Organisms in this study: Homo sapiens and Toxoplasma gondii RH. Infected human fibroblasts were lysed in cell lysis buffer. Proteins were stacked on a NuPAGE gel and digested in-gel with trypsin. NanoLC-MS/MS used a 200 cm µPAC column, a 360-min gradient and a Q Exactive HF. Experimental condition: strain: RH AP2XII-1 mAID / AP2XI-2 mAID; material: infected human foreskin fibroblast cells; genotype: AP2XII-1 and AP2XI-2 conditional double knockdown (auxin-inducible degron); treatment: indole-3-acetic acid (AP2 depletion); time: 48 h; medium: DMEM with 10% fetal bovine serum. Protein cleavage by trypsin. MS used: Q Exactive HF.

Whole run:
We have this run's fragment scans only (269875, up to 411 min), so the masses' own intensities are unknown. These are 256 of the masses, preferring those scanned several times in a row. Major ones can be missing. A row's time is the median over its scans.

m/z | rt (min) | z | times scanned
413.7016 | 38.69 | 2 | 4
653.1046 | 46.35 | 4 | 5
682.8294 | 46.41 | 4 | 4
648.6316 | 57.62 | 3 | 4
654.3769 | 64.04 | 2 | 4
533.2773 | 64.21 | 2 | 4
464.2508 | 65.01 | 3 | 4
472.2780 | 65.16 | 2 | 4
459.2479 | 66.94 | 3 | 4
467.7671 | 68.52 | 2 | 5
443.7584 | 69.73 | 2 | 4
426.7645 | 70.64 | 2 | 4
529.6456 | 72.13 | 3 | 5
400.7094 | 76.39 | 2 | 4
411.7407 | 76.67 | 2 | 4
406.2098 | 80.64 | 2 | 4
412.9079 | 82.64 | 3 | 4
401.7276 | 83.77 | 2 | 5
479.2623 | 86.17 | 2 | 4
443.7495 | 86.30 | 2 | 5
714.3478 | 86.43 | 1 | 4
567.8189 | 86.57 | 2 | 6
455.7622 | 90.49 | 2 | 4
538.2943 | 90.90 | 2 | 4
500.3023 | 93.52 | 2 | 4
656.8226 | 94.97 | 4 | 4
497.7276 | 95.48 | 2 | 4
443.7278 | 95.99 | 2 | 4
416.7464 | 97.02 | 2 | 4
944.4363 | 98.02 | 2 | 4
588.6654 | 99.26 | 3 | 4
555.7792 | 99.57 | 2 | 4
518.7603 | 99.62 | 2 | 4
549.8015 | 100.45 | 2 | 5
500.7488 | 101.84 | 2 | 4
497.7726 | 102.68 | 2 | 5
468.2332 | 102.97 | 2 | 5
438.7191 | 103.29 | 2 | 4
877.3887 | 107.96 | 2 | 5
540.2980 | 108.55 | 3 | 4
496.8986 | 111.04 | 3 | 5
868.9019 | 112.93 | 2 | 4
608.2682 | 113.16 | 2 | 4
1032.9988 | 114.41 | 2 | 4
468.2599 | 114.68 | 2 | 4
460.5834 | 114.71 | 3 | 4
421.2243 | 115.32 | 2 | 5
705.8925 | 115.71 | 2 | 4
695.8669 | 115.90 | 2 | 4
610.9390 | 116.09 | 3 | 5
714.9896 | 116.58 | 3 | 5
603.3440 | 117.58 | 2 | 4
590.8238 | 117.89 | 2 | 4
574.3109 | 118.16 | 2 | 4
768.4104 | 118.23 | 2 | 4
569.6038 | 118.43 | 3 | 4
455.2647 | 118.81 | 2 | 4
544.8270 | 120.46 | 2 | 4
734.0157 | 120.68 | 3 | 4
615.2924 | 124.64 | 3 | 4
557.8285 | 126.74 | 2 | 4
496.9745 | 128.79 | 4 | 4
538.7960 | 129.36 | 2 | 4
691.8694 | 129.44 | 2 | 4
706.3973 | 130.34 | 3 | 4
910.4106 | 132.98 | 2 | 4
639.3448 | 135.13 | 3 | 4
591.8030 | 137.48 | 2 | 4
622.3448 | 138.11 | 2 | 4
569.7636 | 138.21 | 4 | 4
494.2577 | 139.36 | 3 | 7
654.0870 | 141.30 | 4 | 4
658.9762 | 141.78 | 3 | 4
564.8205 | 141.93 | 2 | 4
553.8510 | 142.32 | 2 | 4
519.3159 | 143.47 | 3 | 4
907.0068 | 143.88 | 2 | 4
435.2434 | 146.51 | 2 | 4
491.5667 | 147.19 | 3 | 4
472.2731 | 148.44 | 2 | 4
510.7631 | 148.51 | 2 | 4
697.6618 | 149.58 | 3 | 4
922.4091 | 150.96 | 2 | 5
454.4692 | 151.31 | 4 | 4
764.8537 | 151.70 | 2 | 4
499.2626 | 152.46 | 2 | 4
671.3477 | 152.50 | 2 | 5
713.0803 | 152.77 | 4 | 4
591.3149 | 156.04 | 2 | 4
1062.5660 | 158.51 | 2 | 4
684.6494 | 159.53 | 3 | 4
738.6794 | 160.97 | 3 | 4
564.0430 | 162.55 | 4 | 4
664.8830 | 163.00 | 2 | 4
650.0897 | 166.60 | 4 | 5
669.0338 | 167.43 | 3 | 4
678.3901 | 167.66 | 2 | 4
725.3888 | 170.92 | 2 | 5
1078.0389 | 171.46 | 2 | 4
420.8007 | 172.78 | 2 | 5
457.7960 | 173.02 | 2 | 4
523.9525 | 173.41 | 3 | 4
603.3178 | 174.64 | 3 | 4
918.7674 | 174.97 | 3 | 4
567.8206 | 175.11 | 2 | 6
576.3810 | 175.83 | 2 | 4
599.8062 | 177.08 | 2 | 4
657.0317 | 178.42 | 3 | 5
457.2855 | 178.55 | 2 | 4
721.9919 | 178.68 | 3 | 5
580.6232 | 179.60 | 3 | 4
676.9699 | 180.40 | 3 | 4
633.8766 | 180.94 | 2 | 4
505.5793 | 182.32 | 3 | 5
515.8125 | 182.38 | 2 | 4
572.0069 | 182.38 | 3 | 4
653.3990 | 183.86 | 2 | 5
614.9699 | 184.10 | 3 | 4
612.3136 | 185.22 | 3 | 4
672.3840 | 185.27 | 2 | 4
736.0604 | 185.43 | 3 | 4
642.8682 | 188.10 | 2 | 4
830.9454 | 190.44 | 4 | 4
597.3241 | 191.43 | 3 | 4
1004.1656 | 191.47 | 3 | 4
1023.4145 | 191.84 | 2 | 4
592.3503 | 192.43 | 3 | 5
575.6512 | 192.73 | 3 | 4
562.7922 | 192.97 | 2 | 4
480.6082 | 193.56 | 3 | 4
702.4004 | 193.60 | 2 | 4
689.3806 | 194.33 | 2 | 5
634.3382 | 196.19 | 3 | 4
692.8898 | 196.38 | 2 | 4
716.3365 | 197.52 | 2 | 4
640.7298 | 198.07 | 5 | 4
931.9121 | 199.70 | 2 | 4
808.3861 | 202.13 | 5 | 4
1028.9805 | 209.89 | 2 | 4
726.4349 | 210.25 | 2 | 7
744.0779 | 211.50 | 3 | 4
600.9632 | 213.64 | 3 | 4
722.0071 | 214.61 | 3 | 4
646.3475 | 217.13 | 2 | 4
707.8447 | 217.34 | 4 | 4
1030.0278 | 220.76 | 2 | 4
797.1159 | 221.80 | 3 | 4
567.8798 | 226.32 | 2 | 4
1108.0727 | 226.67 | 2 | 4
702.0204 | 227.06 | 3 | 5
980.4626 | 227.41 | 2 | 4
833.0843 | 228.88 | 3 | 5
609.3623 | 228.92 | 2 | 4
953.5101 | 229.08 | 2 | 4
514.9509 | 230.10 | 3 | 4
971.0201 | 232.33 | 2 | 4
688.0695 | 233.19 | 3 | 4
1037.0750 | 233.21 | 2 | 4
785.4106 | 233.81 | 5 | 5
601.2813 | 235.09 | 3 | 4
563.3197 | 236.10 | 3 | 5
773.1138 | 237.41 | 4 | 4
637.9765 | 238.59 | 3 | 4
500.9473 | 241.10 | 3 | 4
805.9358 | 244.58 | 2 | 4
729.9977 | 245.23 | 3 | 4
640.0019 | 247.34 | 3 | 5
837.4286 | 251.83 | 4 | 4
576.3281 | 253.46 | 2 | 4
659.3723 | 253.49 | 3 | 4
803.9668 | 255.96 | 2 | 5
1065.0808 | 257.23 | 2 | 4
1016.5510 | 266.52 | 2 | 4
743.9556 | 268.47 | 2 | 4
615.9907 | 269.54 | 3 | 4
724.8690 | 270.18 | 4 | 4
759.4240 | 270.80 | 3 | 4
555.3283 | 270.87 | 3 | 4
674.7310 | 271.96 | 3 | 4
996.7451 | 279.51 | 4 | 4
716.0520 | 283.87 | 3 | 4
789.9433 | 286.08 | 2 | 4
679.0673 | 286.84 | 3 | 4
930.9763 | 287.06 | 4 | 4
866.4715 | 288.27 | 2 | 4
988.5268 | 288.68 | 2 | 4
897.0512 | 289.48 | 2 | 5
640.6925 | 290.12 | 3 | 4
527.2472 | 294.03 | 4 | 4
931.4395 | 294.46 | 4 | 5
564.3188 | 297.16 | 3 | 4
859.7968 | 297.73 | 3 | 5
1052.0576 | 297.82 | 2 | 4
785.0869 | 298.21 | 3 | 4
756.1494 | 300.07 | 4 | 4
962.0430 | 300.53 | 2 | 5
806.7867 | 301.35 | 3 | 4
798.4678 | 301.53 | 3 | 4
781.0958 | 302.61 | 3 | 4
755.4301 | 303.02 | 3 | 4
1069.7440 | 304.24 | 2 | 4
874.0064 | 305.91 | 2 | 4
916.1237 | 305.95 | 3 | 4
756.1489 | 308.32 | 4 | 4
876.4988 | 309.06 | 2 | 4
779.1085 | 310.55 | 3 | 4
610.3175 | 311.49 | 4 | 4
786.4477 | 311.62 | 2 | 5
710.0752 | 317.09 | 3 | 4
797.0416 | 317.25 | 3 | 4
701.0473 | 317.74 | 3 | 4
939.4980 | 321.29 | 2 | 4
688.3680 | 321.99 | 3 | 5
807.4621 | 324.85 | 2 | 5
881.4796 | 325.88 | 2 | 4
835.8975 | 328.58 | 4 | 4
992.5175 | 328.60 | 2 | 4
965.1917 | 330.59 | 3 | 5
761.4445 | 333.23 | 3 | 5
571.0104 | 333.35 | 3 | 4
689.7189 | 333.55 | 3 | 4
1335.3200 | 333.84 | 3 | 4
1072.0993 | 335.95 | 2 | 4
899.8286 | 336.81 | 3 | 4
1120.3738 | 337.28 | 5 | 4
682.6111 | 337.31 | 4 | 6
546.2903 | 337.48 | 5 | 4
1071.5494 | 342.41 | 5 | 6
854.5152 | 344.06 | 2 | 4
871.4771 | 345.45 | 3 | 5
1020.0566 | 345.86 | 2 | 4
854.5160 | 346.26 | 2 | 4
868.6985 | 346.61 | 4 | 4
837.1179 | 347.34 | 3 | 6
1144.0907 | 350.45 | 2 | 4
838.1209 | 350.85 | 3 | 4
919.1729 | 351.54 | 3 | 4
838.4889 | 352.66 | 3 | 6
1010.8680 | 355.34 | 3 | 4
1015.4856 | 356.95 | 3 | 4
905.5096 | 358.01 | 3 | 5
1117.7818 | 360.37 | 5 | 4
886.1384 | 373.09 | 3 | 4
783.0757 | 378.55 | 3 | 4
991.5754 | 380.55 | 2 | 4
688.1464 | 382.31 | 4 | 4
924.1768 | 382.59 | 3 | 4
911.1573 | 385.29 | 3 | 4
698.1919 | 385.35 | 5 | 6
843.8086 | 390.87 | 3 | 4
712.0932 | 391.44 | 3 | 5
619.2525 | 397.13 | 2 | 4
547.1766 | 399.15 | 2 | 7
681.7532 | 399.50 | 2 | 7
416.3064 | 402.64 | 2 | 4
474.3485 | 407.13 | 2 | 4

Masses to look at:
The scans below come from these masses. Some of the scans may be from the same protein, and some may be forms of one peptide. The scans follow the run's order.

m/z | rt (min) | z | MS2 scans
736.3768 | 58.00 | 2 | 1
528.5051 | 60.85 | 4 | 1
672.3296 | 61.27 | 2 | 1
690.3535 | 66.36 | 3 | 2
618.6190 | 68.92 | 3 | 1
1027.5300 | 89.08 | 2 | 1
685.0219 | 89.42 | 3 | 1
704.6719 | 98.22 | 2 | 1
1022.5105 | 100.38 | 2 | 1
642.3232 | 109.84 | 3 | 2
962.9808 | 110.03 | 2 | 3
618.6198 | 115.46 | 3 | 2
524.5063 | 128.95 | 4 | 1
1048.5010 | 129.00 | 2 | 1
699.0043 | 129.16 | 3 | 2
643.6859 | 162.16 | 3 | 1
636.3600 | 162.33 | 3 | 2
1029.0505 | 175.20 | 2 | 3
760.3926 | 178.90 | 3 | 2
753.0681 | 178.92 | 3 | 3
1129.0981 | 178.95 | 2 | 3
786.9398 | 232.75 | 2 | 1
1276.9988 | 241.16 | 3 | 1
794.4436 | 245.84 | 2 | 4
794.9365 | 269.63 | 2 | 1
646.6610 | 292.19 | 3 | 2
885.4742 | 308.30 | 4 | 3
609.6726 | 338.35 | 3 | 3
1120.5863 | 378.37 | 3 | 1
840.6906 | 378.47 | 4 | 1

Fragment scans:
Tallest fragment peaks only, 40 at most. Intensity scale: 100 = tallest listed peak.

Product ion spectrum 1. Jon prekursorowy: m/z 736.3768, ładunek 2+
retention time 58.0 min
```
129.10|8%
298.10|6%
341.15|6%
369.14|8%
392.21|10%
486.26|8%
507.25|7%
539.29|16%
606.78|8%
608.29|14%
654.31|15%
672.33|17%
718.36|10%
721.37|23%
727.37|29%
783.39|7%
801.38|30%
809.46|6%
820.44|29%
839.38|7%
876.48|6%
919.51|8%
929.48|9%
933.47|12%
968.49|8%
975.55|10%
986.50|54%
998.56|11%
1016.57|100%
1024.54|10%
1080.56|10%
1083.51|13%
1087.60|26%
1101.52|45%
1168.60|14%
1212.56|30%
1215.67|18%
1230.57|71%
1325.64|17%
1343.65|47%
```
Ion assignments:
y4: 392.21
y5: 539.29
y6: 654.31
y7: 801.38
y8: 929.48
y9: 986.50
y10: 1101.52
y11: 1230.57
y12: 1343.65
y12^2: 672.33
b4: 486.26
b8: 933.47
b12: 1325.64
y1-H2O: 129.10
y9-H2O: 968.49
y10-H2O: 1083.51
y11-H2O: 1212.56
y11-H2O^2: 606.78
precursor-H2O^2: 727.37
Candidate: KLEDGKFDFTGSK
Certainty: 99%
Protein: ATP synthase subunit beta (BN1205_072870, A0A0F7UVN4, Toxoplasma gondii)
Likely interfering peptide: EEGAAPVVLTDGTSK [z=2] - y6 608.29, y7 721.37, y8 820.44, y9 919.51, y10 1016.57, y11 1087.60, y13 1215.67

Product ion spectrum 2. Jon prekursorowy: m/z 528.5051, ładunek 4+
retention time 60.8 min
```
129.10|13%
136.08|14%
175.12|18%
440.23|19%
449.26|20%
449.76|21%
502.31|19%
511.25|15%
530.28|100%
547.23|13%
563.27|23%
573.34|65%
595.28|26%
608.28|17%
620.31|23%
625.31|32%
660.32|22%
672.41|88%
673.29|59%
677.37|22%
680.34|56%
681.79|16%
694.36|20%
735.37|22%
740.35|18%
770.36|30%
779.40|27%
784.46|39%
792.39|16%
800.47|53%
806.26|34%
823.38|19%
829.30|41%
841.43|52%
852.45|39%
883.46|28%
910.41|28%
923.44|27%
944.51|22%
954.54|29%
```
Ion assignments:
b6: 673.29
b10^2: 608.28
b11^2: 681.79
y1-H2O: 129.10
y8-NH3^2: 440.23
immonium Y: 136.08
Candidate: TREGNDLYHEM(ox)MTTGVIK
Certainty: 50%
Not ruled out: TREGNDLYHEMM(ox)TTGVIK (confidence 10%); none of these (confidence 40%)
Protein: ATP synthase subunit beta (BN1205_072870, A0A0F7UVN4, Toxoplasma gondii), if the peptide is right

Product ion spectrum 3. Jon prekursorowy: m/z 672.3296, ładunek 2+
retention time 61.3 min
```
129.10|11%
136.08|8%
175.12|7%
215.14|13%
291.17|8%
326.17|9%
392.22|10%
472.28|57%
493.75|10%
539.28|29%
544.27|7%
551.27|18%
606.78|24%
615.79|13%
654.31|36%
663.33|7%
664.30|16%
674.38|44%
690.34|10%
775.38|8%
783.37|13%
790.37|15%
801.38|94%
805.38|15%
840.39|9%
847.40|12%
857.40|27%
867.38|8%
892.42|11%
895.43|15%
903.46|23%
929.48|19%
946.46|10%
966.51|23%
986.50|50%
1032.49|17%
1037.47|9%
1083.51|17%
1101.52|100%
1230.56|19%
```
Relative to scan 1, the neutral mass is about 128.09 Da lighter. Shared peaks include scan 1's y4, y5, y6, y7, y8, y9, y10 and y11. Shifted by that mass: scan 1's b8 to 805.38 (b7 here).
Ion assignments:
y3: 291.17
y4: 392.22
y5: 539.28
y6: 654.31
y7: 801.38
y8: 929.48
y9: 986.50
y9^2: 493.75
y10: 1101.52
y10^2: 551.27
y11: 1230.56
y11^2: 615.79
b7: 805.38
y1-H2O: 129.10
y7-H2O: 783.37
y10-H2O: 1083.51
y11-H2O^2: 606.78
a2: 215.14
precursor-H2O^2: 663.33
Candidate: LEDGKFDFTGSK
Certainty: 99%
Protein: ATP synthase subunit beta (BN1205_072870, A0A0F7UVN4, Toxoplasma gondii)

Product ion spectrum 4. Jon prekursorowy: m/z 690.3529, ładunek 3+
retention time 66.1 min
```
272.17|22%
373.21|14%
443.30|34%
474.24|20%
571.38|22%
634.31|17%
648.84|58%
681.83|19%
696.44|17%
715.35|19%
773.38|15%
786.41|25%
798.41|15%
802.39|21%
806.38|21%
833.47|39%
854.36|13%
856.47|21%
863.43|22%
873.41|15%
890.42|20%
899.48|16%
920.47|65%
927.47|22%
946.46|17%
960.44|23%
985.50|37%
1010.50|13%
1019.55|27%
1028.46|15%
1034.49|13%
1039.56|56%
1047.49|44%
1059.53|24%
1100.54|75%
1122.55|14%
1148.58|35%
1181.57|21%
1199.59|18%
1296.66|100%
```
Ion assignments:
y4: 443.30
y7: 696.44
y8: 856.47
y9: 985.50
y10: 1100.54
y11: 1199.59
y12: 1296.66
y12^2: 648.84
y15^2: 798.41
b4: 474.24
b7: 773.38
Candidate: IM(ox)NVIGEPVDEC(cam)GPVPAKK
Certainty: 90%
Protein: ATP synthase subunit beta (BN1205_072870, A0A0F7UVN4, Toxoplasma gondii)

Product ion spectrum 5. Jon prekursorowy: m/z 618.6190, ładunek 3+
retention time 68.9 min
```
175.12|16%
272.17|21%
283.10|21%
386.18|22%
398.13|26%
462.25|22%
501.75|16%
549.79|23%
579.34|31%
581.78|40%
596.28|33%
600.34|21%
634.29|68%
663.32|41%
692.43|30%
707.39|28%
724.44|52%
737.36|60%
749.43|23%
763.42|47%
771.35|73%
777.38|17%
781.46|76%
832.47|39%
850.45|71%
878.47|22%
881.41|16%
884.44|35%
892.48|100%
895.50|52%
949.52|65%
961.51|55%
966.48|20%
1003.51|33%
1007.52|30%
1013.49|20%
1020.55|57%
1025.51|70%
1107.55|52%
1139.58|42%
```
Ion assignments:
y7: 749.43
y9: 1025.51
y10^2: 581.78
y11^2: 663.32
y13^2: 777.38
y8-CH4SO: 832.47
y9-CH4SO: 961.51
y10-CH4SO^2: 549.79
b3-H2O: 283.10
b4-H2O: 398.13
Candidate: EGNDLYHEM(ox)MTTGVIK
Certainty: 85%
Not ruled out: EGNDLYHEMM(ox)TTGVIK (confidence 5%)
Protein: ATP synthase subunit beta (BN1205_072870, A0A0F7UVN4, Toxoplasma gondii)

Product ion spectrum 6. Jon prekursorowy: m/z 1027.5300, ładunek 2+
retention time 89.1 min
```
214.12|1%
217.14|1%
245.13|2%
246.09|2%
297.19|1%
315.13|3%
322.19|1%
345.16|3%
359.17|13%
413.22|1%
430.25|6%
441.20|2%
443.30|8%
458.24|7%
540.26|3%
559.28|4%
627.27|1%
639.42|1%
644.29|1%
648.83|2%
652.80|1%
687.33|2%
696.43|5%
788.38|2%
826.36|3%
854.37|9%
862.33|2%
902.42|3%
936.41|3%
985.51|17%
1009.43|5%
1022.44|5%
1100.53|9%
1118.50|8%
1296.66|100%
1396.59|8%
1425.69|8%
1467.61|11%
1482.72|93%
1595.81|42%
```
Ion assignments:
y4: 443.30
y6: 639.42
y7: 696.43
y9: 985.51
y10: 1100.53
y12: 1296.66
y12^2: 648.83
y13: 1425.69
y14: 1482.72
y15: 1595.81
b2: 245.13
b3: 359.17
b4: 458.24
a2: 217.14
a4: 430.25
int(NV): 214.12
int(MN): 246.09
int(PAK): 297.19
int(MNV): 345.16
Candidate: IMNVIGEPVDEC(cam)GPVPAKK selected as M+1
Certainty: 99%
Protein: ATP synthase subunit beta (BN1205_072870, A0A0F7UVN4, Toxoplasma gondii)

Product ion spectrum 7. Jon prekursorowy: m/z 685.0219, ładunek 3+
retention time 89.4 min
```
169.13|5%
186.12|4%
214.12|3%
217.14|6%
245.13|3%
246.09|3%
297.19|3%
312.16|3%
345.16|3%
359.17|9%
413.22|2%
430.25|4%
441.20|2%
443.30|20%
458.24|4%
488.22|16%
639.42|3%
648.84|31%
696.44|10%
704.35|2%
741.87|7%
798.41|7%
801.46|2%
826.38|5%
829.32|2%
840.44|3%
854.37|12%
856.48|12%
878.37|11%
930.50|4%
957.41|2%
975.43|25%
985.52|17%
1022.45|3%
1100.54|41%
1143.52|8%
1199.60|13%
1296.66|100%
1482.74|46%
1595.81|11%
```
Relative to scan 4, this peptide measures about 15.99 Da lighter. The peaks in common include scan 4's y7, y8, y9, y10, y11, y12, y12^2 and y15^2. Shifted by that mass: that scan's b4 to 458.24.
Ion assignments:
y4: 443.30
y6: 639.42
y7: 696.44
y8: 856.48
y9: 985.52
y10: 1100.54
y11: 1199.60
y12: 1296.66
y12^2: 648.84
y14: 1482.74
y14^2: 741.87
y15: 1595.81
y15^2: 798.41
b2: 245.13
b3: 359.17
b4: 458.24
y13-H2O^2: 704.35
a2: 217.14
a4: 430.25
int(NV-CO): 186.12
int(NV): 214.12
int(MN): 246.09
int(PAK): 297.19
int(PVD): 312.16
int(MNV): 345.16
Candidate: IMNVIGEPVDEC(cam)GPVPAKK
Certainty: 99%
Protein: ATP synthase subunit beta (BN1205_072870, A0A0F7UVN4, Toxoplasma gondii)

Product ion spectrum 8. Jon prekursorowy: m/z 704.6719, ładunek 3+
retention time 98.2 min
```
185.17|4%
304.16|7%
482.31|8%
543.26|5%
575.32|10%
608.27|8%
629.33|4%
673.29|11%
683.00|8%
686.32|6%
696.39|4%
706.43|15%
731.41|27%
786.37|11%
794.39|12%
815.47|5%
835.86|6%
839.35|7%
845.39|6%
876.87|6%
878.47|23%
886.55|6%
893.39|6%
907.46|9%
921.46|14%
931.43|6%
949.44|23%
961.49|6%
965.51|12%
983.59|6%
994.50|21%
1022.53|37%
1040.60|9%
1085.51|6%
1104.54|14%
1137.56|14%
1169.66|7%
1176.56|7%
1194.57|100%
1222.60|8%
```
Ion assignments:
b6: 673.29
b7: 786.37
b8: 949.44
b10^2: 608.27
b15^2: 876.87
y7-H2O: 731.41
b8-H2O: 931.43
b14-H2O^2: 839.35
precursor-CH4SO^3: 683.00
Candidate: TREGNDLYHEM(ox)MTTGVIK selected as M+1
Certainty: 40%
Not ruled out: TREGNDLYHEMM(ox)TTGVIK selected as M+1 (confidence 30%); none of these (confidence 30%)
Protein: ATP synthase subunit beta (BN1205_072870, A0A0F7UVN4, Toxoplasma gondii), if the peptide is right

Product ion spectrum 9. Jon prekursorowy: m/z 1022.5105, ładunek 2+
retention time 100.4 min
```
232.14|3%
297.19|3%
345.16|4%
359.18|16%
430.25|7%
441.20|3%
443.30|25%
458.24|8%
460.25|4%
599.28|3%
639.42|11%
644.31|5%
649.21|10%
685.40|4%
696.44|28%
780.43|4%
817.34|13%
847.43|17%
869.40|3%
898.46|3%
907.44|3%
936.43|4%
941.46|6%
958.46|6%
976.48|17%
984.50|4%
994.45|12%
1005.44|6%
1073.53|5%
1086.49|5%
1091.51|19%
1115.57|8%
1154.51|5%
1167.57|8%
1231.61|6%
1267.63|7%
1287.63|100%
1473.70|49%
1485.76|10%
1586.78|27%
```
Relative to scan 7, the neutral mass is about 9.04 Da lighter. Recurring here: scan 7's b3, b4, y4, y6 and y7. Shifted by that mass: scan 7's y8 to 847.43, y9 to 976.48, y10 to 1091.51, y12 to 1287.63, y14 to 1473.70.
Ion assignments:
y4: 443.30
y6: 639.42
y7: 696.44
y8: 847.43
y9: 976.48
y10: 1091.51
y12: 1287.63
y14: 1473.70
y15: 1586.78
b3: 359.18
b4: 458.24
y9-H2O: 958.46
a4: 430.25
int(PAK): 297.19
int(MNV): 345.16
int(PVDEC(triox)G): 649.21
Candidate: IMNVIGEPVDEC(triox)GPVPAKK
Certainty: 90%
Protein: ATP synthase subunit beta (BN1205_072870, A0A0F7UVN4, Toxoplasma gondii)

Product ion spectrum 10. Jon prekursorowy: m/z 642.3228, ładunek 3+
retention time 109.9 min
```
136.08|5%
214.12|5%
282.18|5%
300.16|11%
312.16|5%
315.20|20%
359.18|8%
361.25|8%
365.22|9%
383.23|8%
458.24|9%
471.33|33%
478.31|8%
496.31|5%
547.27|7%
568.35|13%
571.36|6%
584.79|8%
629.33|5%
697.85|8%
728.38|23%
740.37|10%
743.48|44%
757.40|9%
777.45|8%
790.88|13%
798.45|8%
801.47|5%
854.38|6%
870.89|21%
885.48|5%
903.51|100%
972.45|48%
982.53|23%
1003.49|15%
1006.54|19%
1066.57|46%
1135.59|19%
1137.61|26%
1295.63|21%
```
Against scan 7, the neutral mass is about 128.10 Da lighter. Shared peaks include that scan's b3 and b4. Shifted by that mass, divided by the ion's charge: that scan's y4 to 315.20 (y3 here), y7 to 568.35 (y6 here), y8 to 728.38 (y7 here), y10 to 972.45 (y9 here), y12^2 to 584.79 (y11^2 here).
Ion assignments:
y3: 315.20
y6: 568.35
y7: 728.38
y9: 972.45
y11^2: 584.79
b3: 359.18
b4: 458.24
b7: 757.40
b7-NH3: 740.37
int(IGE): 300.16
int(PVD): 312.16
int(PVPA): 365.22
Candidate: IMNVIGEPVDEC(cam)GPVPAK
Certainty: 90%
Protein: ATP synthase subunit beta (BN1205_072870, A0A0F7UVN4, Toxoplasma gondii)

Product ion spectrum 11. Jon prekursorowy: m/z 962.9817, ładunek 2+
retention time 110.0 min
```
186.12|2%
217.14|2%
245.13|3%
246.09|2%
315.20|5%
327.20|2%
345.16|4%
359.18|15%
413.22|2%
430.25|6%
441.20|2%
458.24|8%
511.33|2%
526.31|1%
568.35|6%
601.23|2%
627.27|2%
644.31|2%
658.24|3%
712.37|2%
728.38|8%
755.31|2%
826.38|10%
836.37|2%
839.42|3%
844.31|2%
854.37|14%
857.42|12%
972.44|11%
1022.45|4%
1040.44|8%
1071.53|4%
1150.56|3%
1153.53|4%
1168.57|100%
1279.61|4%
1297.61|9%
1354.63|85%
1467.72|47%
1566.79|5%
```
The same neutral mass as scan 10, in a different charge state and at about the same time. The peaks in common include scan 10's b3, b4, y3, y6, y7 and y9.
Ion assignments:
y3: 315.20
y5: 511.33
y6: 568.35
y7: 728.38
y8: 857.42
y9: 972.44
y11: 1168.57
y12: 1297.61
y13: 1354.63
y14: 1467.72
y15: 1566.79
b2: 245.13
b3: 359.18
b4: 458.24
y8-H2O: 839.42
y11-H2O: 1150.56
y12-H2O: 1279.61
a2: 217.14
a4: 430.25
int(MN): 246.09
int(NVI): 327.20
int(MNV): 345.16
int(PVDEC(cam)): 601.23
Candidate: IMNVIGEPVDEC(cam)GPVPAK
Certainty: 99%
Protein: ATP synthase subunit beta (BN1205_072870, A0A0F7UVN4, Toxoplasma gondii)

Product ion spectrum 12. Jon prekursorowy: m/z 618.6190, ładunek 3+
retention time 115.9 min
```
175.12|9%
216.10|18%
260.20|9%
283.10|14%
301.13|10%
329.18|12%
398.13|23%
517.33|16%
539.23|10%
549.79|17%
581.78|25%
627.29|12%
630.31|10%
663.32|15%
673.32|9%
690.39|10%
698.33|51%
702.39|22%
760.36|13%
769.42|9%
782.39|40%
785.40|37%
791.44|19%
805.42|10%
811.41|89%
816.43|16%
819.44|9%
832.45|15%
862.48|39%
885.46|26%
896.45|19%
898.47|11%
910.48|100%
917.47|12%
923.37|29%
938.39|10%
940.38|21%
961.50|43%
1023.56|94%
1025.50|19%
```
Same precursor as scan 5, but 47 min later. A modification may sit on another residue here, which would move the fragments between the two sites. Shared peaks include scan 5's y9, y10^2 and y11^2.
Ion assignments:
y2: 260.20
y5: 517.33
y8: 896.45
y9: 1025.50
y10^2: 581.78
y11^2: 663.32
y8-CH4SO: 832.45
y9-CH4SO: 961.50
y10-CH4SO^2: 549.79
b3-H2O: 283.10
b4-H2O: 398.13
b8-H2O: 940.38
Candidate: EGNDLYHEMM(ox)TTGVIK
Certainty: 60%
Not ruled out: EGNDLYHEM(ox)MTTGVIK (confidence 30%)
Protein: ATP synthase subunit beta (BN1205_072870, A0A0F7UVN4, Toxoplasma gondii)

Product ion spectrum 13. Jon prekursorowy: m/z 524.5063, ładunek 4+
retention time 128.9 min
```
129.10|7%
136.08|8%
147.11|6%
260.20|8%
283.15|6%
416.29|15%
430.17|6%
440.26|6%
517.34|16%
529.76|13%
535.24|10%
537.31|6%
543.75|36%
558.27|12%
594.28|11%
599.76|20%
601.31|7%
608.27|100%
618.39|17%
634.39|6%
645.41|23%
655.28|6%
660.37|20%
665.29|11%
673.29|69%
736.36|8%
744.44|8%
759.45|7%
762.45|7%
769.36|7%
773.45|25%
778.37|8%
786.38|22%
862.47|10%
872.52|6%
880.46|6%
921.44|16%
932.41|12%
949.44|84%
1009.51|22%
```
Ion assignments:
y1: 147.11
y2: 260.20
y4: 416.29
y5: 517.34
y6: 618.39
y8: 880.46
y9: 1009.51
b5: 558.27
b6: 673.29
b7: 786.38
b8: 949.44
b9^2: 543.75
b10^2: 608.27
y1-H2O: 129.10
b6-H2O: 655.28
b8-NH3: 932.41
b9-NH3^2: 535.24
b10-NH3^2: 599.76
a8: 921.44
int(YHE): 430.17
immonium Y: 136.08
Candidate: TREGNDLYHEMMTTGVIK
Certainty: 99%
Protein: ATP synthase subunit beta (BN1205_072870, A0A0F7UVN4, Toxoplasma gondii)

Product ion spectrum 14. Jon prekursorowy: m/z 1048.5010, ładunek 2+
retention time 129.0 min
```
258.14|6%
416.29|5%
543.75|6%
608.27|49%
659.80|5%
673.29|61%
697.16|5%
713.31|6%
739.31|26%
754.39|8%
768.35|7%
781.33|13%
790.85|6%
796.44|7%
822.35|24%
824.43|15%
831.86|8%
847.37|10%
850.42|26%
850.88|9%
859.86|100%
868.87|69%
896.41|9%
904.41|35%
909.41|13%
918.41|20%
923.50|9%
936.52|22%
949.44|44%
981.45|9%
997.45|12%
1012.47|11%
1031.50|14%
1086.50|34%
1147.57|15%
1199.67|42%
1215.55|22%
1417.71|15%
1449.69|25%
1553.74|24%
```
Ion assignments:
y4: 416.29
b6: 673.29
b8: 949.44
b9: 1086.50
b9^2: 543.75
b10: 1215.55
b10^2: 608.27
b12^2: 739.31
b15^2: 868.87
b16^2: 918.41
b13-NH3^2: 781.33
b14-NH3^2: 831.86
b15-H2O^2: 859.86
b16-H2O^2: 909.41
Candidate: TREGNDLYHEMMTTGVIK selected as M+1
Certainty: 90%
Protein: ATP synthase subunit beta (BN1205_072870, A0A0F7UVN4, Toxoplasma gondii)

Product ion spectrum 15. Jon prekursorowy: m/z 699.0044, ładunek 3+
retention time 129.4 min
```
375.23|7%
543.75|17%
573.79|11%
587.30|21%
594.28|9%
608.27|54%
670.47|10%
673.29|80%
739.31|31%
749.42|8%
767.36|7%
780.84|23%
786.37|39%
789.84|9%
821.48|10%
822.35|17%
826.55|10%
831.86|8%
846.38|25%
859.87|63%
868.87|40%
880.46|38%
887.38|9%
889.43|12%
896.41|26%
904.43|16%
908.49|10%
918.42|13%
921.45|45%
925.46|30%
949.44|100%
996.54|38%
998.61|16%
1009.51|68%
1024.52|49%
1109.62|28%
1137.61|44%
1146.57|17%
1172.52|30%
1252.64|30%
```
The same neutral mass as scan 13, at another charge and at about the same time. Shared peaks include that scan's b6, b7, b8, b9^2, b10^2, y8 and y9.
Ion assignments:
y7: 749.42
y8: 880.46
y9: 1009.51
y10: 1146.57
y10^2: 573.79
b6: 673.29
b7: 786.37
b8: 949.44
b9^2: 543.75
b10^2: 608.27
b12^2: 739.31
b13^2: 789.84
b15^2: 868.87
b16^2: 918.42
y15-NH3^2: 846.38
b13-H2O^2: 780.84
b14-NH3^2: 831.86
b15-H2O^2: 859.87
a8: 921.45
Candidate: TREGNDLYHEMMTTGVIK
Certainty: 99%
Protein: ATP synthase subunit beta (BN1205_072870, A0A0F7UVN4, Toxoplasma gondii)

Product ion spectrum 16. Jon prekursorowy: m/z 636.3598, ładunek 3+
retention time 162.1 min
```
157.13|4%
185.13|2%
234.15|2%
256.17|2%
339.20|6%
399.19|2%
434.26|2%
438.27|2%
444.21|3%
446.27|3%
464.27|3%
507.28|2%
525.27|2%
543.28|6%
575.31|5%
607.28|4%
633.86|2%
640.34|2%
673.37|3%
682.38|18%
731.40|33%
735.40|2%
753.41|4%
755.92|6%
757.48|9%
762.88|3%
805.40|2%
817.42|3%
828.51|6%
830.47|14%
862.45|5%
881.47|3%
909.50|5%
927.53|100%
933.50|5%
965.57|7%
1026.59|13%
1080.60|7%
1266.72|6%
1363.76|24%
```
Ion assignments:
y4: 446.27
y5: 575.31
y7: 731.40
y8: 830.47
y9: 927.53
y9^2: 464.27
y10: 1026.59
b6: 543.28
b7: 640.34
b8: 753.41
b9: 881.47
b6-H2O: 525.27
b8-H2O: 735.40
int(PIQ): 339.20
int(PIQV): 438.27
Candidate: VVDTGAPIQVPVGVETLGR
Certainty: 99%
Protein: ATP synthase subunit beta (BN1205_072870, A0A0F7UVN4, Toxoplasma gondii)
Likely interfering peptide: ALAAAFPSVDHAPIITVSK [z=3] - b2 185.13, y2 234.15, b3 256.17, y4 434.26, y7 757.48, y10 1080.60, y13 1363.76

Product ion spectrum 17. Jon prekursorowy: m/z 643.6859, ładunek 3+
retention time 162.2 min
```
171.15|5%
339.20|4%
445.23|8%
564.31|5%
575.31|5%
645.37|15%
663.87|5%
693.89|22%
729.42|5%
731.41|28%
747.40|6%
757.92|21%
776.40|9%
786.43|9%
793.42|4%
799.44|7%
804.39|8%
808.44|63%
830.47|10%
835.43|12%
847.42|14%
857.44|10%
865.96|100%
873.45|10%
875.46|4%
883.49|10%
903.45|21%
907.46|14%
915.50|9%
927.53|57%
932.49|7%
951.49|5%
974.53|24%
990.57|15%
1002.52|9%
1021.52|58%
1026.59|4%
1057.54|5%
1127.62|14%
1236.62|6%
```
Ion assignments: no ion series assigned
Candidate: no peptide assigned

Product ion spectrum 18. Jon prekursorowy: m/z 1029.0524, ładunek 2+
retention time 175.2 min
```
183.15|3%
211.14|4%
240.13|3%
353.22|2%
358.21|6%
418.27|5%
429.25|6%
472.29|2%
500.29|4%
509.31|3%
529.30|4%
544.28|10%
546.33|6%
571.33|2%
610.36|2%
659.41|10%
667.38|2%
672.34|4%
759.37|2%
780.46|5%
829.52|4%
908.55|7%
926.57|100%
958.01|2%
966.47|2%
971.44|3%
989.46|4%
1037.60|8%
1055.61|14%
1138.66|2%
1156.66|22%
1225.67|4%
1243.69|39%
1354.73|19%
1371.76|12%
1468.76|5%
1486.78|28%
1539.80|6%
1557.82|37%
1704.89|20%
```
Ion assignments:
y4: 418.27
y5: 546.33
y6: 659.41
y8: 829.52
y9: 926.57
y10: 1055.61
y11: 1156.66
y12: 1243.69
y13: 1371.76
y14: 1486.78
y15: 1557.82
y16: 1704.89
y18^2: 958.01
b3: 240.13
b4: 353.22
b5: 500.29
b6: 571.33
y5-NH3: 529.30
y9-H2O: 908.55
y10-H2O: 1037.60
y11-H2O: 1138.66
y12-H2O: 1225.67
y13-NH3: 1354.73
y14-H2O: 1468.76
y15-H2O: 1539.80
a5: 472.29
int(PL-CO): 183.15
int(PL): 211.14
int(PLF): 358.21
int(APLF): 429.25
int(PGLLQ): 509.31
int(PLFAD): 544.28
int(PGLLQT): 610.36
int(PLFADQ): 672.34
Candidate: AAPLFADQSTEPGLLQTGIK
Certainty: 99%
Protein: ATP synthase subunit beta (BN1205_072870, A0A0F7UVN4, Toxoplasma gondii)

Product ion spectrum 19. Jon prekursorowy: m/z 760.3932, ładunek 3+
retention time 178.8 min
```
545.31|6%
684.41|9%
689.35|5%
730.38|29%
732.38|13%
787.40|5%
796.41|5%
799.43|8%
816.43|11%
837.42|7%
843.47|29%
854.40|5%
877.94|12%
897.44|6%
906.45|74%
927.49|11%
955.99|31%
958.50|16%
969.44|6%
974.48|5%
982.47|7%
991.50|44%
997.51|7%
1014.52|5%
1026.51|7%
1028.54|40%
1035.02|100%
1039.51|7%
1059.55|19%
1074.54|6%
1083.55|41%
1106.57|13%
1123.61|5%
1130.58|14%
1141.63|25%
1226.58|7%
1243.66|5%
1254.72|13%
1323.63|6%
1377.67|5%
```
Ion assignments: no ion series assigned
Candidate: none found

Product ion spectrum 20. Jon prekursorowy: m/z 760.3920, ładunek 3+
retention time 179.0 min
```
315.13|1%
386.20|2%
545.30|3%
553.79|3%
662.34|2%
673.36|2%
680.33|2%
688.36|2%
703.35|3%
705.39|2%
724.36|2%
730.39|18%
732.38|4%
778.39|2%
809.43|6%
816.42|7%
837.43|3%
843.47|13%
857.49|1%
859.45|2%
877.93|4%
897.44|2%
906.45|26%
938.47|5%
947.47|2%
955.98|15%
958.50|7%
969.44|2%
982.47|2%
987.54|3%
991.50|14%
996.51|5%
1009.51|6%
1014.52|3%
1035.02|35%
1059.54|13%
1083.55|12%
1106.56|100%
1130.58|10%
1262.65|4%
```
Ion assignments: no ion series assigned
Candidate: no confident match

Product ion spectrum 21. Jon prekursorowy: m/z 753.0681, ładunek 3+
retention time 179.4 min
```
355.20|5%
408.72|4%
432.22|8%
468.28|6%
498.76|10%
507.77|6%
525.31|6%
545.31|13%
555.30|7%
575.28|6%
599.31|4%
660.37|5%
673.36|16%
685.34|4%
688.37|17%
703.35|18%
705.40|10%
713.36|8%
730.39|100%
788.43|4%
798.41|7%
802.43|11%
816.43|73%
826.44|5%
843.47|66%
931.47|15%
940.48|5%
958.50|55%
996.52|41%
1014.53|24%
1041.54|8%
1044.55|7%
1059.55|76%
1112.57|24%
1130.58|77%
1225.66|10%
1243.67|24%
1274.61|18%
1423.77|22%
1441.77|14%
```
Ion assignments:
y3: 432.22
y4: 545.31
y5: 673.36
y6: 730.39
y7: 843.47
y8: 958.50
y9: 1059.55
y10: 1130.58
y11: 1243.67
y13: 1441.77
b5: 468.28
b6: 525.31
b7: 688.37
b8: 816.43
b10: 1014.53
y6-NH3: 713.36
y7-NH3: 826.44
y8-H2O: 940.48
y9-H2O: 1041.54
y10-H2O: 1112.57
y11-H2O: 1225.66
y13-H2O: 1423.77
b8-H2O: 798.41
b10-H2O: 996.52
a7: 660.37
a8: 788.43
int(PSAV): 355.20
int(PSAVGY): 575.28
Candidate: IPSAVGYQPTLATDLGQLQER
Certainty: 99%
Protein: ATP synthase subunit beta (BN1205_072870, A0A0F7UVN4, Toxoplasma gondii)
Likely interfering peptide: EVDDLEQWIAER [z=2] - y6 802.43, y7 931.47, y8 1044.55, y10 1274.61

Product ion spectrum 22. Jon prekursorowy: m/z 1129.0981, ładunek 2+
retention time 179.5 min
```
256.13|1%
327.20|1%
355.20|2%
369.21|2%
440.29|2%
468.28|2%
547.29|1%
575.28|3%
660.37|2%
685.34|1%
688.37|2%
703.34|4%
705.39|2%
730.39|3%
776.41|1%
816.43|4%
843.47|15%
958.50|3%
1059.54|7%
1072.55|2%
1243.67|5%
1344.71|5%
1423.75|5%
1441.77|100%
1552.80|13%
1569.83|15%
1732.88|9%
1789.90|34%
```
The same neutral mass as scan 21, at another charge and at about the same time. Shared peaks include that scan's b7, b8, y6, y7, y8, y9, y11 and y13.
Ion assignments:
y6: 730.39
y7: 843.47
y8: 958.50
y9: 1059.54
y11: 1243.67
y12: 1344.71
y13: 1441.77
y14: 1569.83
y15: 1732.88
y16: 1789.90
y20^2: 1072.55
b4: 369.21
b5: 468.28
b7: 688.37
b8: 816.43
y13-H2O: 1423.75
y14-NH3: 1552.80
y14-H2O^2: 776.41
a5: 440.29
a7: 660.37
int(PSA): 256.13
int(PSAV): 355.20
int(PSAVGY): 575.28
Candidate: IPSAVGYQPTLATDLGQLQER
Certainty: 99%
Protein: ATP synthase subunit beta (BN1205_072870, A0A0F7UVN4, Toxoplasma gondii)

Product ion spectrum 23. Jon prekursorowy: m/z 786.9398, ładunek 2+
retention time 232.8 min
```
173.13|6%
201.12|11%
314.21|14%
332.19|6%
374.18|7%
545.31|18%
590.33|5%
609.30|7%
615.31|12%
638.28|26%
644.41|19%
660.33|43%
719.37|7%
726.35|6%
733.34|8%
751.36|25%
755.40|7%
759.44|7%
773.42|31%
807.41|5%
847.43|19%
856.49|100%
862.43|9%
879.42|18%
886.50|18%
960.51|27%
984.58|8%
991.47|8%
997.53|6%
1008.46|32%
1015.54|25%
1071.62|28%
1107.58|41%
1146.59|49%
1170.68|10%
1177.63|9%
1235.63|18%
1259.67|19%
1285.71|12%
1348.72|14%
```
Ion assignments:
y3: 332.19
y5: 545.31
y6: 660.33
y7: 773.42
y8: 886.50
y9: 1015.54
y10: 1146.59
y11: 1259.67
b2: 201.12
b3: 314.21
y9-H2O: 997.53
a2: 173.13
int(IME): 374.18
Candidate: TVLIMELIN(deam)NVANK
Certainty: 95%
Protein: ATP synthase subunit beta (BN1205_072870, A0A0F7UVN4, Toxoplasma gondii)

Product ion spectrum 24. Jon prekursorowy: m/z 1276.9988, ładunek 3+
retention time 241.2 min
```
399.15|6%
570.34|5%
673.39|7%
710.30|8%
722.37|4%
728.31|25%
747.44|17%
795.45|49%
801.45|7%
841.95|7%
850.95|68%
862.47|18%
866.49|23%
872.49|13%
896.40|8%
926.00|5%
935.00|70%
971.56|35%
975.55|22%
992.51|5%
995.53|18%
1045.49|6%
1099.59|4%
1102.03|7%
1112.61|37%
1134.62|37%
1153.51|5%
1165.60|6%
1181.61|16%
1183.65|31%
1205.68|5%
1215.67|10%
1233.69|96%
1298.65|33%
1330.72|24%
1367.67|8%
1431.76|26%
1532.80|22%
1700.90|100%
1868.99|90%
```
Ion assignments:
y7: 747.44
y8: 862.47
y9: 975.55
y10: 1112.61
y11: 1183.65
y13: 1431.76
y14: 1532.80
y16: 1700.90
y16^2: 850.95
y18: 1868.99
y18^2: 935.00
y19^2: 992.51
y21^2: 1099.59
y25^2: 1298.65
b7: 673.39
b8: 801.45
b9: 872.49
b10: 971.56
b11: 1134.62
b12: 1233.69
y16-H2O^2: 841.95
y18-H2O^2: 926.00
b12-H2O: 1215.67
int(PADD): 399.15
Candidate: KGSITSVQAVYVPADDLTDPAPATTFAHLDATTVLSR
Certainty: 99%
Protein: ATP synthase subunit beta (BN1205_072870, A0A0F7UVN4, Toxoplasma gondii)

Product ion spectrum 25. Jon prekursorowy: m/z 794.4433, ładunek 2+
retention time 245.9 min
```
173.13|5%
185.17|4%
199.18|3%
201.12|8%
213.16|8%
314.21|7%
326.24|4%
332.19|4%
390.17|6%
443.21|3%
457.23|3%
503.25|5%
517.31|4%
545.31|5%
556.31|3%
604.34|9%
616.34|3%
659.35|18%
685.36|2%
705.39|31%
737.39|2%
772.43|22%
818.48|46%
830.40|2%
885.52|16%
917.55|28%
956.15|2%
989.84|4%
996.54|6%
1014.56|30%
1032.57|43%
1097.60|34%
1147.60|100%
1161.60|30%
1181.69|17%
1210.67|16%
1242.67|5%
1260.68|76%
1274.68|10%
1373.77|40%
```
Relative to scan 23, the neutral mass is about 15.01 Da heavier. Recurring here: scan 23's b2, b3, y3 and y5. Moved by the same mass: scan 23's y10 to 1161.60, y11 to 1274.68.
Ion assignments:
y3: 332.19
y5: 545.31
y6: 659.35
y7: 772.43
y8: 885.52
y9: 1014.56
y10: 1161.60
y11: 1274.68
b2: 201.12
b3: 314.21
y10-CH4SO: 1097.60
y11-CH4SO: 1210.67
b6-H2O: 685.36
a2: 173.13
int(IM(ox)E): 390.17
int(LIM(ox)E): 503.25
Candidate: TVLIM(ox)ELINNVANK
Certainty: 99%
Protein: ATP synthase subunit beta (BN1205_072870, A0A0F7UVN4, Toxoplasma gondii)
Likely interfering peptide: VLLLDDVLTSGTAIR [z=2] - b2 213.16, b3 326.24, y5 517.31, y6 604.34, y7 705.39, y8 818.48, y9 917.55, y10 1032.57, y11 1147.60, y12 1260.68, y13 1373.77

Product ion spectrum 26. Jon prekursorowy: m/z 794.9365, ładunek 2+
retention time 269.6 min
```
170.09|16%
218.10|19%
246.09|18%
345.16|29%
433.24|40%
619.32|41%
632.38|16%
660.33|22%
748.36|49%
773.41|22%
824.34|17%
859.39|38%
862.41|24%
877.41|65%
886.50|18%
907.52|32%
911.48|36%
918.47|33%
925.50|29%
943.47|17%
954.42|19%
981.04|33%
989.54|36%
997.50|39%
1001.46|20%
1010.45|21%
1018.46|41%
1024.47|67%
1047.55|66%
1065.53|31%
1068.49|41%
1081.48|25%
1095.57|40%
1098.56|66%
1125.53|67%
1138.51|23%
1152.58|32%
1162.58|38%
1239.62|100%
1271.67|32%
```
Ion assignments:
y6: 660.33
y7: 773.41
y8: 886.50
y10: 1162.58
Candidate: TVLIM(ox)ELINNVAN(deam)K
Certainty: 25%
Not ruled out: TVLIM(ox)ELINN(deam)VANK (confidence 25%); TVLIM(ox)ELIN(deam)NVANK (confidence 15%); none of these (confidence 35%)
Protein: ATP synthase subunit beta (BN1205_072870, A0A0F7UVN4, Toxoplasma gondii), if the peptide is right

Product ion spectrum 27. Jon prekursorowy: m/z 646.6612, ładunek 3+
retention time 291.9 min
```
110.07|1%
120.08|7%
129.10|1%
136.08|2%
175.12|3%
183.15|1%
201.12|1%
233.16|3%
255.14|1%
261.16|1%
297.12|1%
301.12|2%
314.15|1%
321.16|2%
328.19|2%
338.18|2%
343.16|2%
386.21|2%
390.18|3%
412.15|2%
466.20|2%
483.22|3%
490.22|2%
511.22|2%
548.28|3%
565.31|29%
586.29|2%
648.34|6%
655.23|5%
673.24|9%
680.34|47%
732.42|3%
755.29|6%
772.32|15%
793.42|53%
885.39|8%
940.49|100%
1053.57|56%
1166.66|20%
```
Ion assignments:
y1: 175.12
y2: 338.18
y4: 565.31
y5: 680.34
y6: 793.42
y7: 940.49
y8: 1053.57
y9: 1166.66
b6: 673.24
b7: 772.32
b8: 885.39
y2-NH3: 321.16
y4-NH3: 548.28
b4-H2O: 412.15
b6-H2O: 655.23
b7-NH3: 755.29
int(LF-CO): 233.16
int(LF): 261.16
int(GQD): 301.12
int(QGQ): 314.15
int(DVL): 328.19
int(QDV): 343.16
immonium F: 120.08
immonium Y: 136.08
Candidate: DEQGQDVLLFIDNIYR
Certainty: 99%
Protein: ATP synthase subunit beta (BN1205_072870, A0A0F7UVN4, Toxoplasma gondii)

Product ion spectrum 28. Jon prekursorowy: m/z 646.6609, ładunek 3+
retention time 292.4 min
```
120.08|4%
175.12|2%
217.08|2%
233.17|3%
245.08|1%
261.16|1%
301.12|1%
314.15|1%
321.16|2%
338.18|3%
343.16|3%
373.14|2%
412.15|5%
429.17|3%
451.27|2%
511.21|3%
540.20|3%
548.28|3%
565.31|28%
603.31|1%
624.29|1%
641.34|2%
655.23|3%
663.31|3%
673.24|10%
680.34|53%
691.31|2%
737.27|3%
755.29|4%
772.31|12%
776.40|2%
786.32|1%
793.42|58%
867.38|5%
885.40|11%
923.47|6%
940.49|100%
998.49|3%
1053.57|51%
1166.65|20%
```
The same precursor as scan 27. Recurring here: that scan's y1, y2, y4, y5, y6, y7, y8 and y9.
Ion assignments:
y1: 175.12
y2: 338.18
y3: 451.27
y4: 565.31
y5: 680.34
y6: 793.42
y7: 940.49
y8: 1053.57
y9: 1166.65
b2: 245.08
b3: 373.14
b6: 673.24
b7: 772.31
b8: 885.40
b9: 998.49
y2-NH3: 321.16
y4-NH3: 548.28
y5-NH3: 663.31
y7-NH3: 923.47
b4-H2O: 412.15
b5-H2O: 540.20
b6-H2O: 655.23
b7-NH3: 755.29
b8-H2O: 867.38
a2: 217.08
int(LF-CO): 233.17
int(LF): 261.16
int(GQD): 301.12
int(QGQ): 314.15
int(QDV): 343.16
int(QGQD): 429.17
immonium F: 120.08
Candidate: DEQGQDVLLFIDNIYR
Certainty: 99%
Protein: ATP synthase subunit beta (BN1205_072870, A0A0F7UVN4, Toxoplasma gondii)

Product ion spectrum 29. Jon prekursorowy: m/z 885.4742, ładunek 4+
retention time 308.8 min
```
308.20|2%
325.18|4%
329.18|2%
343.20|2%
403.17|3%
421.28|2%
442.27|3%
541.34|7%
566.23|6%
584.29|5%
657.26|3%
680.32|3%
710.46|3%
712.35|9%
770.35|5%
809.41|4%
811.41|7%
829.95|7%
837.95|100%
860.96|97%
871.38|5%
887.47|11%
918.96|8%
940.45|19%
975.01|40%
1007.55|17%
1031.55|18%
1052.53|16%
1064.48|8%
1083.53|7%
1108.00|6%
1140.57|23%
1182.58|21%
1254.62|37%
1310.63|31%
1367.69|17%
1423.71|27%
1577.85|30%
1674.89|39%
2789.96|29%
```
Ion assignments:
y5: 584.29
y6: 712.35
y7: 811.41
y8: 940.45
y10: 1140.57
y11: 1254.62
y12: 1367.69
y14: 1577.85
y15: 1674.89
y15^2: 837.95
b3: 343.20
b4: 442.27
b3-H2O: 325.18
int(LPP): 308.20
int(TQV): 329.18
int(LPPI): 421.28
Candidate: ITQVIGAVVDVHFDEQLPPILNSLEVQGHTNR
Certainty: 90%
Protein: ATP synthase subunit beta (BN1205_072870, A0A0F7UVN4, Toxoplasma gondii)

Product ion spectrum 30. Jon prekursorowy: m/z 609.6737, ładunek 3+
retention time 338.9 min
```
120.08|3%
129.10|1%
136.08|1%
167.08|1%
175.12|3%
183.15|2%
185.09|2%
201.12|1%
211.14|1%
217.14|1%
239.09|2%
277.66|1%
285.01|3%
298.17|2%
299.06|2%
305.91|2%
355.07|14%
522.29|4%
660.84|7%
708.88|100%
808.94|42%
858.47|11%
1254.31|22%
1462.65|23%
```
Ion assignments:
y1: 175.12
y8^2: 522.29
y11^2: 708.88
y13^2: 808.94
b2: 211.14
b3: 298.17
a2: 183.15
int(PS): 185.09
int(SI): 201.12
immonium F: 120.08
Candidate: LPSIPFEELLDELRR
Certainty: 90%
Protein: Uncharacterized protein (BN1205_084015, A0A125YMK1, Toxoplasma gondii)

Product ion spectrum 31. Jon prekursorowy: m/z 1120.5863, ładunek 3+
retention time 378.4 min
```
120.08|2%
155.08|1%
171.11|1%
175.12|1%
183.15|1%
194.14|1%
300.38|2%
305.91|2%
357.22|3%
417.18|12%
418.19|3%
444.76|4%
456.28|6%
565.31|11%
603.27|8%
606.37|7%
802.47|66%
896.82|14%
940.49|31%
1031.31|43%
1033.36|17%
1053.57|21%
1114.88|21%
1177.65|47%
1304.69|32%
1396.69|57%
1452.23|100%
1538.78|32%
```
Ion assignments:
y1: 175.12
y4: 565.31
y7: 940.49
y8: 1053.57
y24^2: 1452.23
b2: 171.11
b5: 456.28
int(ALTA): 357.22
immonium F: 120.08
Candidate: VALTALSVAEYFRDEQGQDVLLFIDNIYR selected as M+1
Certainty: 60%
Not ruled out: none of these (confidence 40%)
Protein: ATP synthase subunit beta (BN1205_072870, A0A0F7UVN4, Toxoplasma gondii), if the peptide is right

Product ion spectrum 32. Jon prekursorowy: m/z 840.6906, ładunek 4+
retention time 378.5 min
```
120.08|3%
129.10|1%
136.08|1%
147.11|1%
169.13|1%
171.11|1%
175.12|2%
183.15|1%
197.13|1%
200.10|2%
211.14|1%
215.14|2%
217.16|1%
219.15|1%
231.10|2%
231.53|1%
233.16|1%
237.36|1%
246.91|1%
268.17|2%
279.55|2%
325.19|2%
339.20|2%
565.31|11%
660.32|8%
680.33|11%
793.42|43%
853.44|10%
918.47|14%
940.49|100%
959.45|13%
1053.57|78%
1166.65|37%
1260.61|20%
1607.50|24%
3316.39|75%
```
Ion assignments:
y1: 175.12
y4: 565.31
y5: 680.33
y6: 793.42
y7: 940.49
y8: 1053.57
y9: 1166.65
b2: 171.11
int(LT-H2O): 197.13
int(LT): 215.14
immonium F: 120.08
immonium Y: 136.08
Candidate: VALTALSVAEYFRDEQGQDVLLFIDNIYR selected as M+1
Certainty: 85%
Not ruled out: none of these (confidence 15%)
Protein: ATP synthase subunit beta (BN1205_072870, A0A0F7UVN4, Toxoplasma gondii)

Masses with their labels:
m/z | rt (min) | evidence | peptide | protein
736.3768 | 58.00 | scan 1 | KLEDGKFDFTGSK | ATP synthase subunit beta (A0A0F7UVN4)
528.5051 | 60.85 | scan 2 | TREGNDLYHEM(ox)MTTGVIK (uncertain) | ATP synthase subunit beta (A0A0F7UVN4), if the peptide is right
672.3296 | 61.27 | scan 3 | LEDGKFDFTGSK | ATP synthase subunit beta (A0A0F7UVN4)
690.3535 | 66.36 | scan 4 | IM(ox)NVIGEPVDEC(cam)GPVPAKK | ATP synthase subunit beta (A0A0F7UVN4)
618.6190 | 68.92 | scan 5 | EGNDLYHEM(ox)MTTGVIK (site uncertain) | ATP synthase subunit beta (A0A0F7UVN4)
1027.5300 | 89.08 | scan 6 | IMNVIGEPVDEC(cam)GPVPAKK selected as M+1 | ATP synthase subunit beta (A0A0F7UVN4)
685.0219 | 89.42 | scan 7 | IMNVIGEPVDEC(cam)GPVPAKK | ATP synthase subunit beta (A0A0F7UVN4)
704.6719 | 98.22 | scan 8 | TREGNDLYHEM(ox)MTTGVIK selected as M+1 (only a guess) | ATP synthase subunit beta (A0A0F7UVN4), if the peptide is right
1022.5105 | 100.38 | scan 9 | IMNVIGEPVDEC(triox)GPVPAKK | ATP synthase subunit beta (A0A0F7UVN4)
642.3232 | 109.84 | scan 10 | IMNVIGEPVDEC(cam)GPVPAK | ATP synthase subunit beta (A0A0F7UVN4)
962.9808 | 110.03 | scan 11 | IMNVIGEPVDEC(cam)GPVPAK | ATP synthase subunit beta (A0A0F7UVN4)
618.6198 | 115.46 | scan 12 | EGNDLYHEMM(ox)TTGVIK (site uncertain) | ATP synthase subunit beta (A0A0F7UVN4)
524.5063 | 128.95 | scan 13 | TREGNDLYHEMMTTGVIK | ATP synthase subunit beta (A0A0F7UVN4)
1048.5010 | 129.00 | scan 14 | TREGNDLYHEMMTTGVIK selected as M+1 | ATP synthase subunit beta (A0A0F7UVN4)
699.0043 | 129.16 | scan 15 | TREGNDLYHEMMTTGVIK | ATP synthase subunit beta (A0A0F7UVN4)
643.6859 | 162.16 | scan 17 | unknown | -
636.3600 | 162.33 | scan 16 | VVDTGAPIQVPVGVETLGR | ATP synthase subunit beta (A0A0F7UVN4)
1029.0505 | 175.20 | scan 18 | AAPLFADQSTEPGLLQTGIK | ATP synthase subunit beta (A0A0F7UVN4)
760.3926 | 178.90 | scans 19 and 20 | unknown | -
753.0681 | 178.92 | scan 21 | IPSAVGYQPTLATDLGQLQER | ATP synthase subunit beta (A0A0F7UVN4)
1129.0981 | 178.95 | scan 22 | IPSAVGYQPTLATDLGQLQER | ATP synthase subunit beta (A0A0F7UVN4)
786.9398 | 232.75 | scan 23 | TVLIMELIN(deam)NVANK | ATP synthase subunit beta (A0A0F7UVN4)
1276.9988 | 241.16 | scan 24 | KGSITSVQAVYVPADDLTDPAPATTFAHLDATTVLSR | ATP synthase subunit beta (A0A0F7UVN4)
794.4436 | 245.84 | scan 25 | TVLIM(ox)ELINNVANK | ATP synthase subunit beta (A0A0F7UVN4)
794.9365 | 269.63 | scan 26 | TVLIM(ox)ELINNVAN(deam)K (only a guess) | ATP synthase subunit beta (A0A0F7UVN4), if the peptide is right
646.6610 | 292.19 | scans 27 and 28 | DEQGQDVLLFIDNIYR | ATP synthase subunit beta (A0A0F7UVN4)
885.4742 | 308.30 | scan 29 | ITQVIGAVVDVHFDEQLPPILNSLEVQGHTNR | ATP synthase subunit beta (A0A0F7UVN4)
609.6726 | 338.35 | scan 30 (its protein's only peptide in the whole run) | LPSIPFEELLDELRR | Uncharacterized protein (A0A125YMK1) (rests on one peptide)
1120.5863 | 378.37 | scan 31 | VALTALSVAEYFRDEQGQDVLLFIDNIYR selected as M+1 (uncertain) | ATP synthase subunit beta (A0A0F7UVN4), if the peptide is right
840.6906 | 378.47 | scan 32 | VALTALSVAEYFRDEQGQDVLLFIDNIYR selected as M+1 | ATP synthase subunit beta (A0A0F7UVN4)

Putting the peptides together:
- Scans 1, 3, 4, 5, 6, 7, 9, 10, 11, 12, 13, 14, 15, 16, 18, 21, 22, 23, 24, 25, 27, 28, 29 and 32: 14 peptides of ATP synthase subunit beta (BN1205_072870, A0A0F7UVN4, Toxoplasma gondii). These scans cover residues 84-115, 146-183, 190-209, 234-247, 261-278, 281-293, 311-339, 354-374 and 380-416 of its 560 residues. Scans 2, 8, 26 and 31 may belong here too.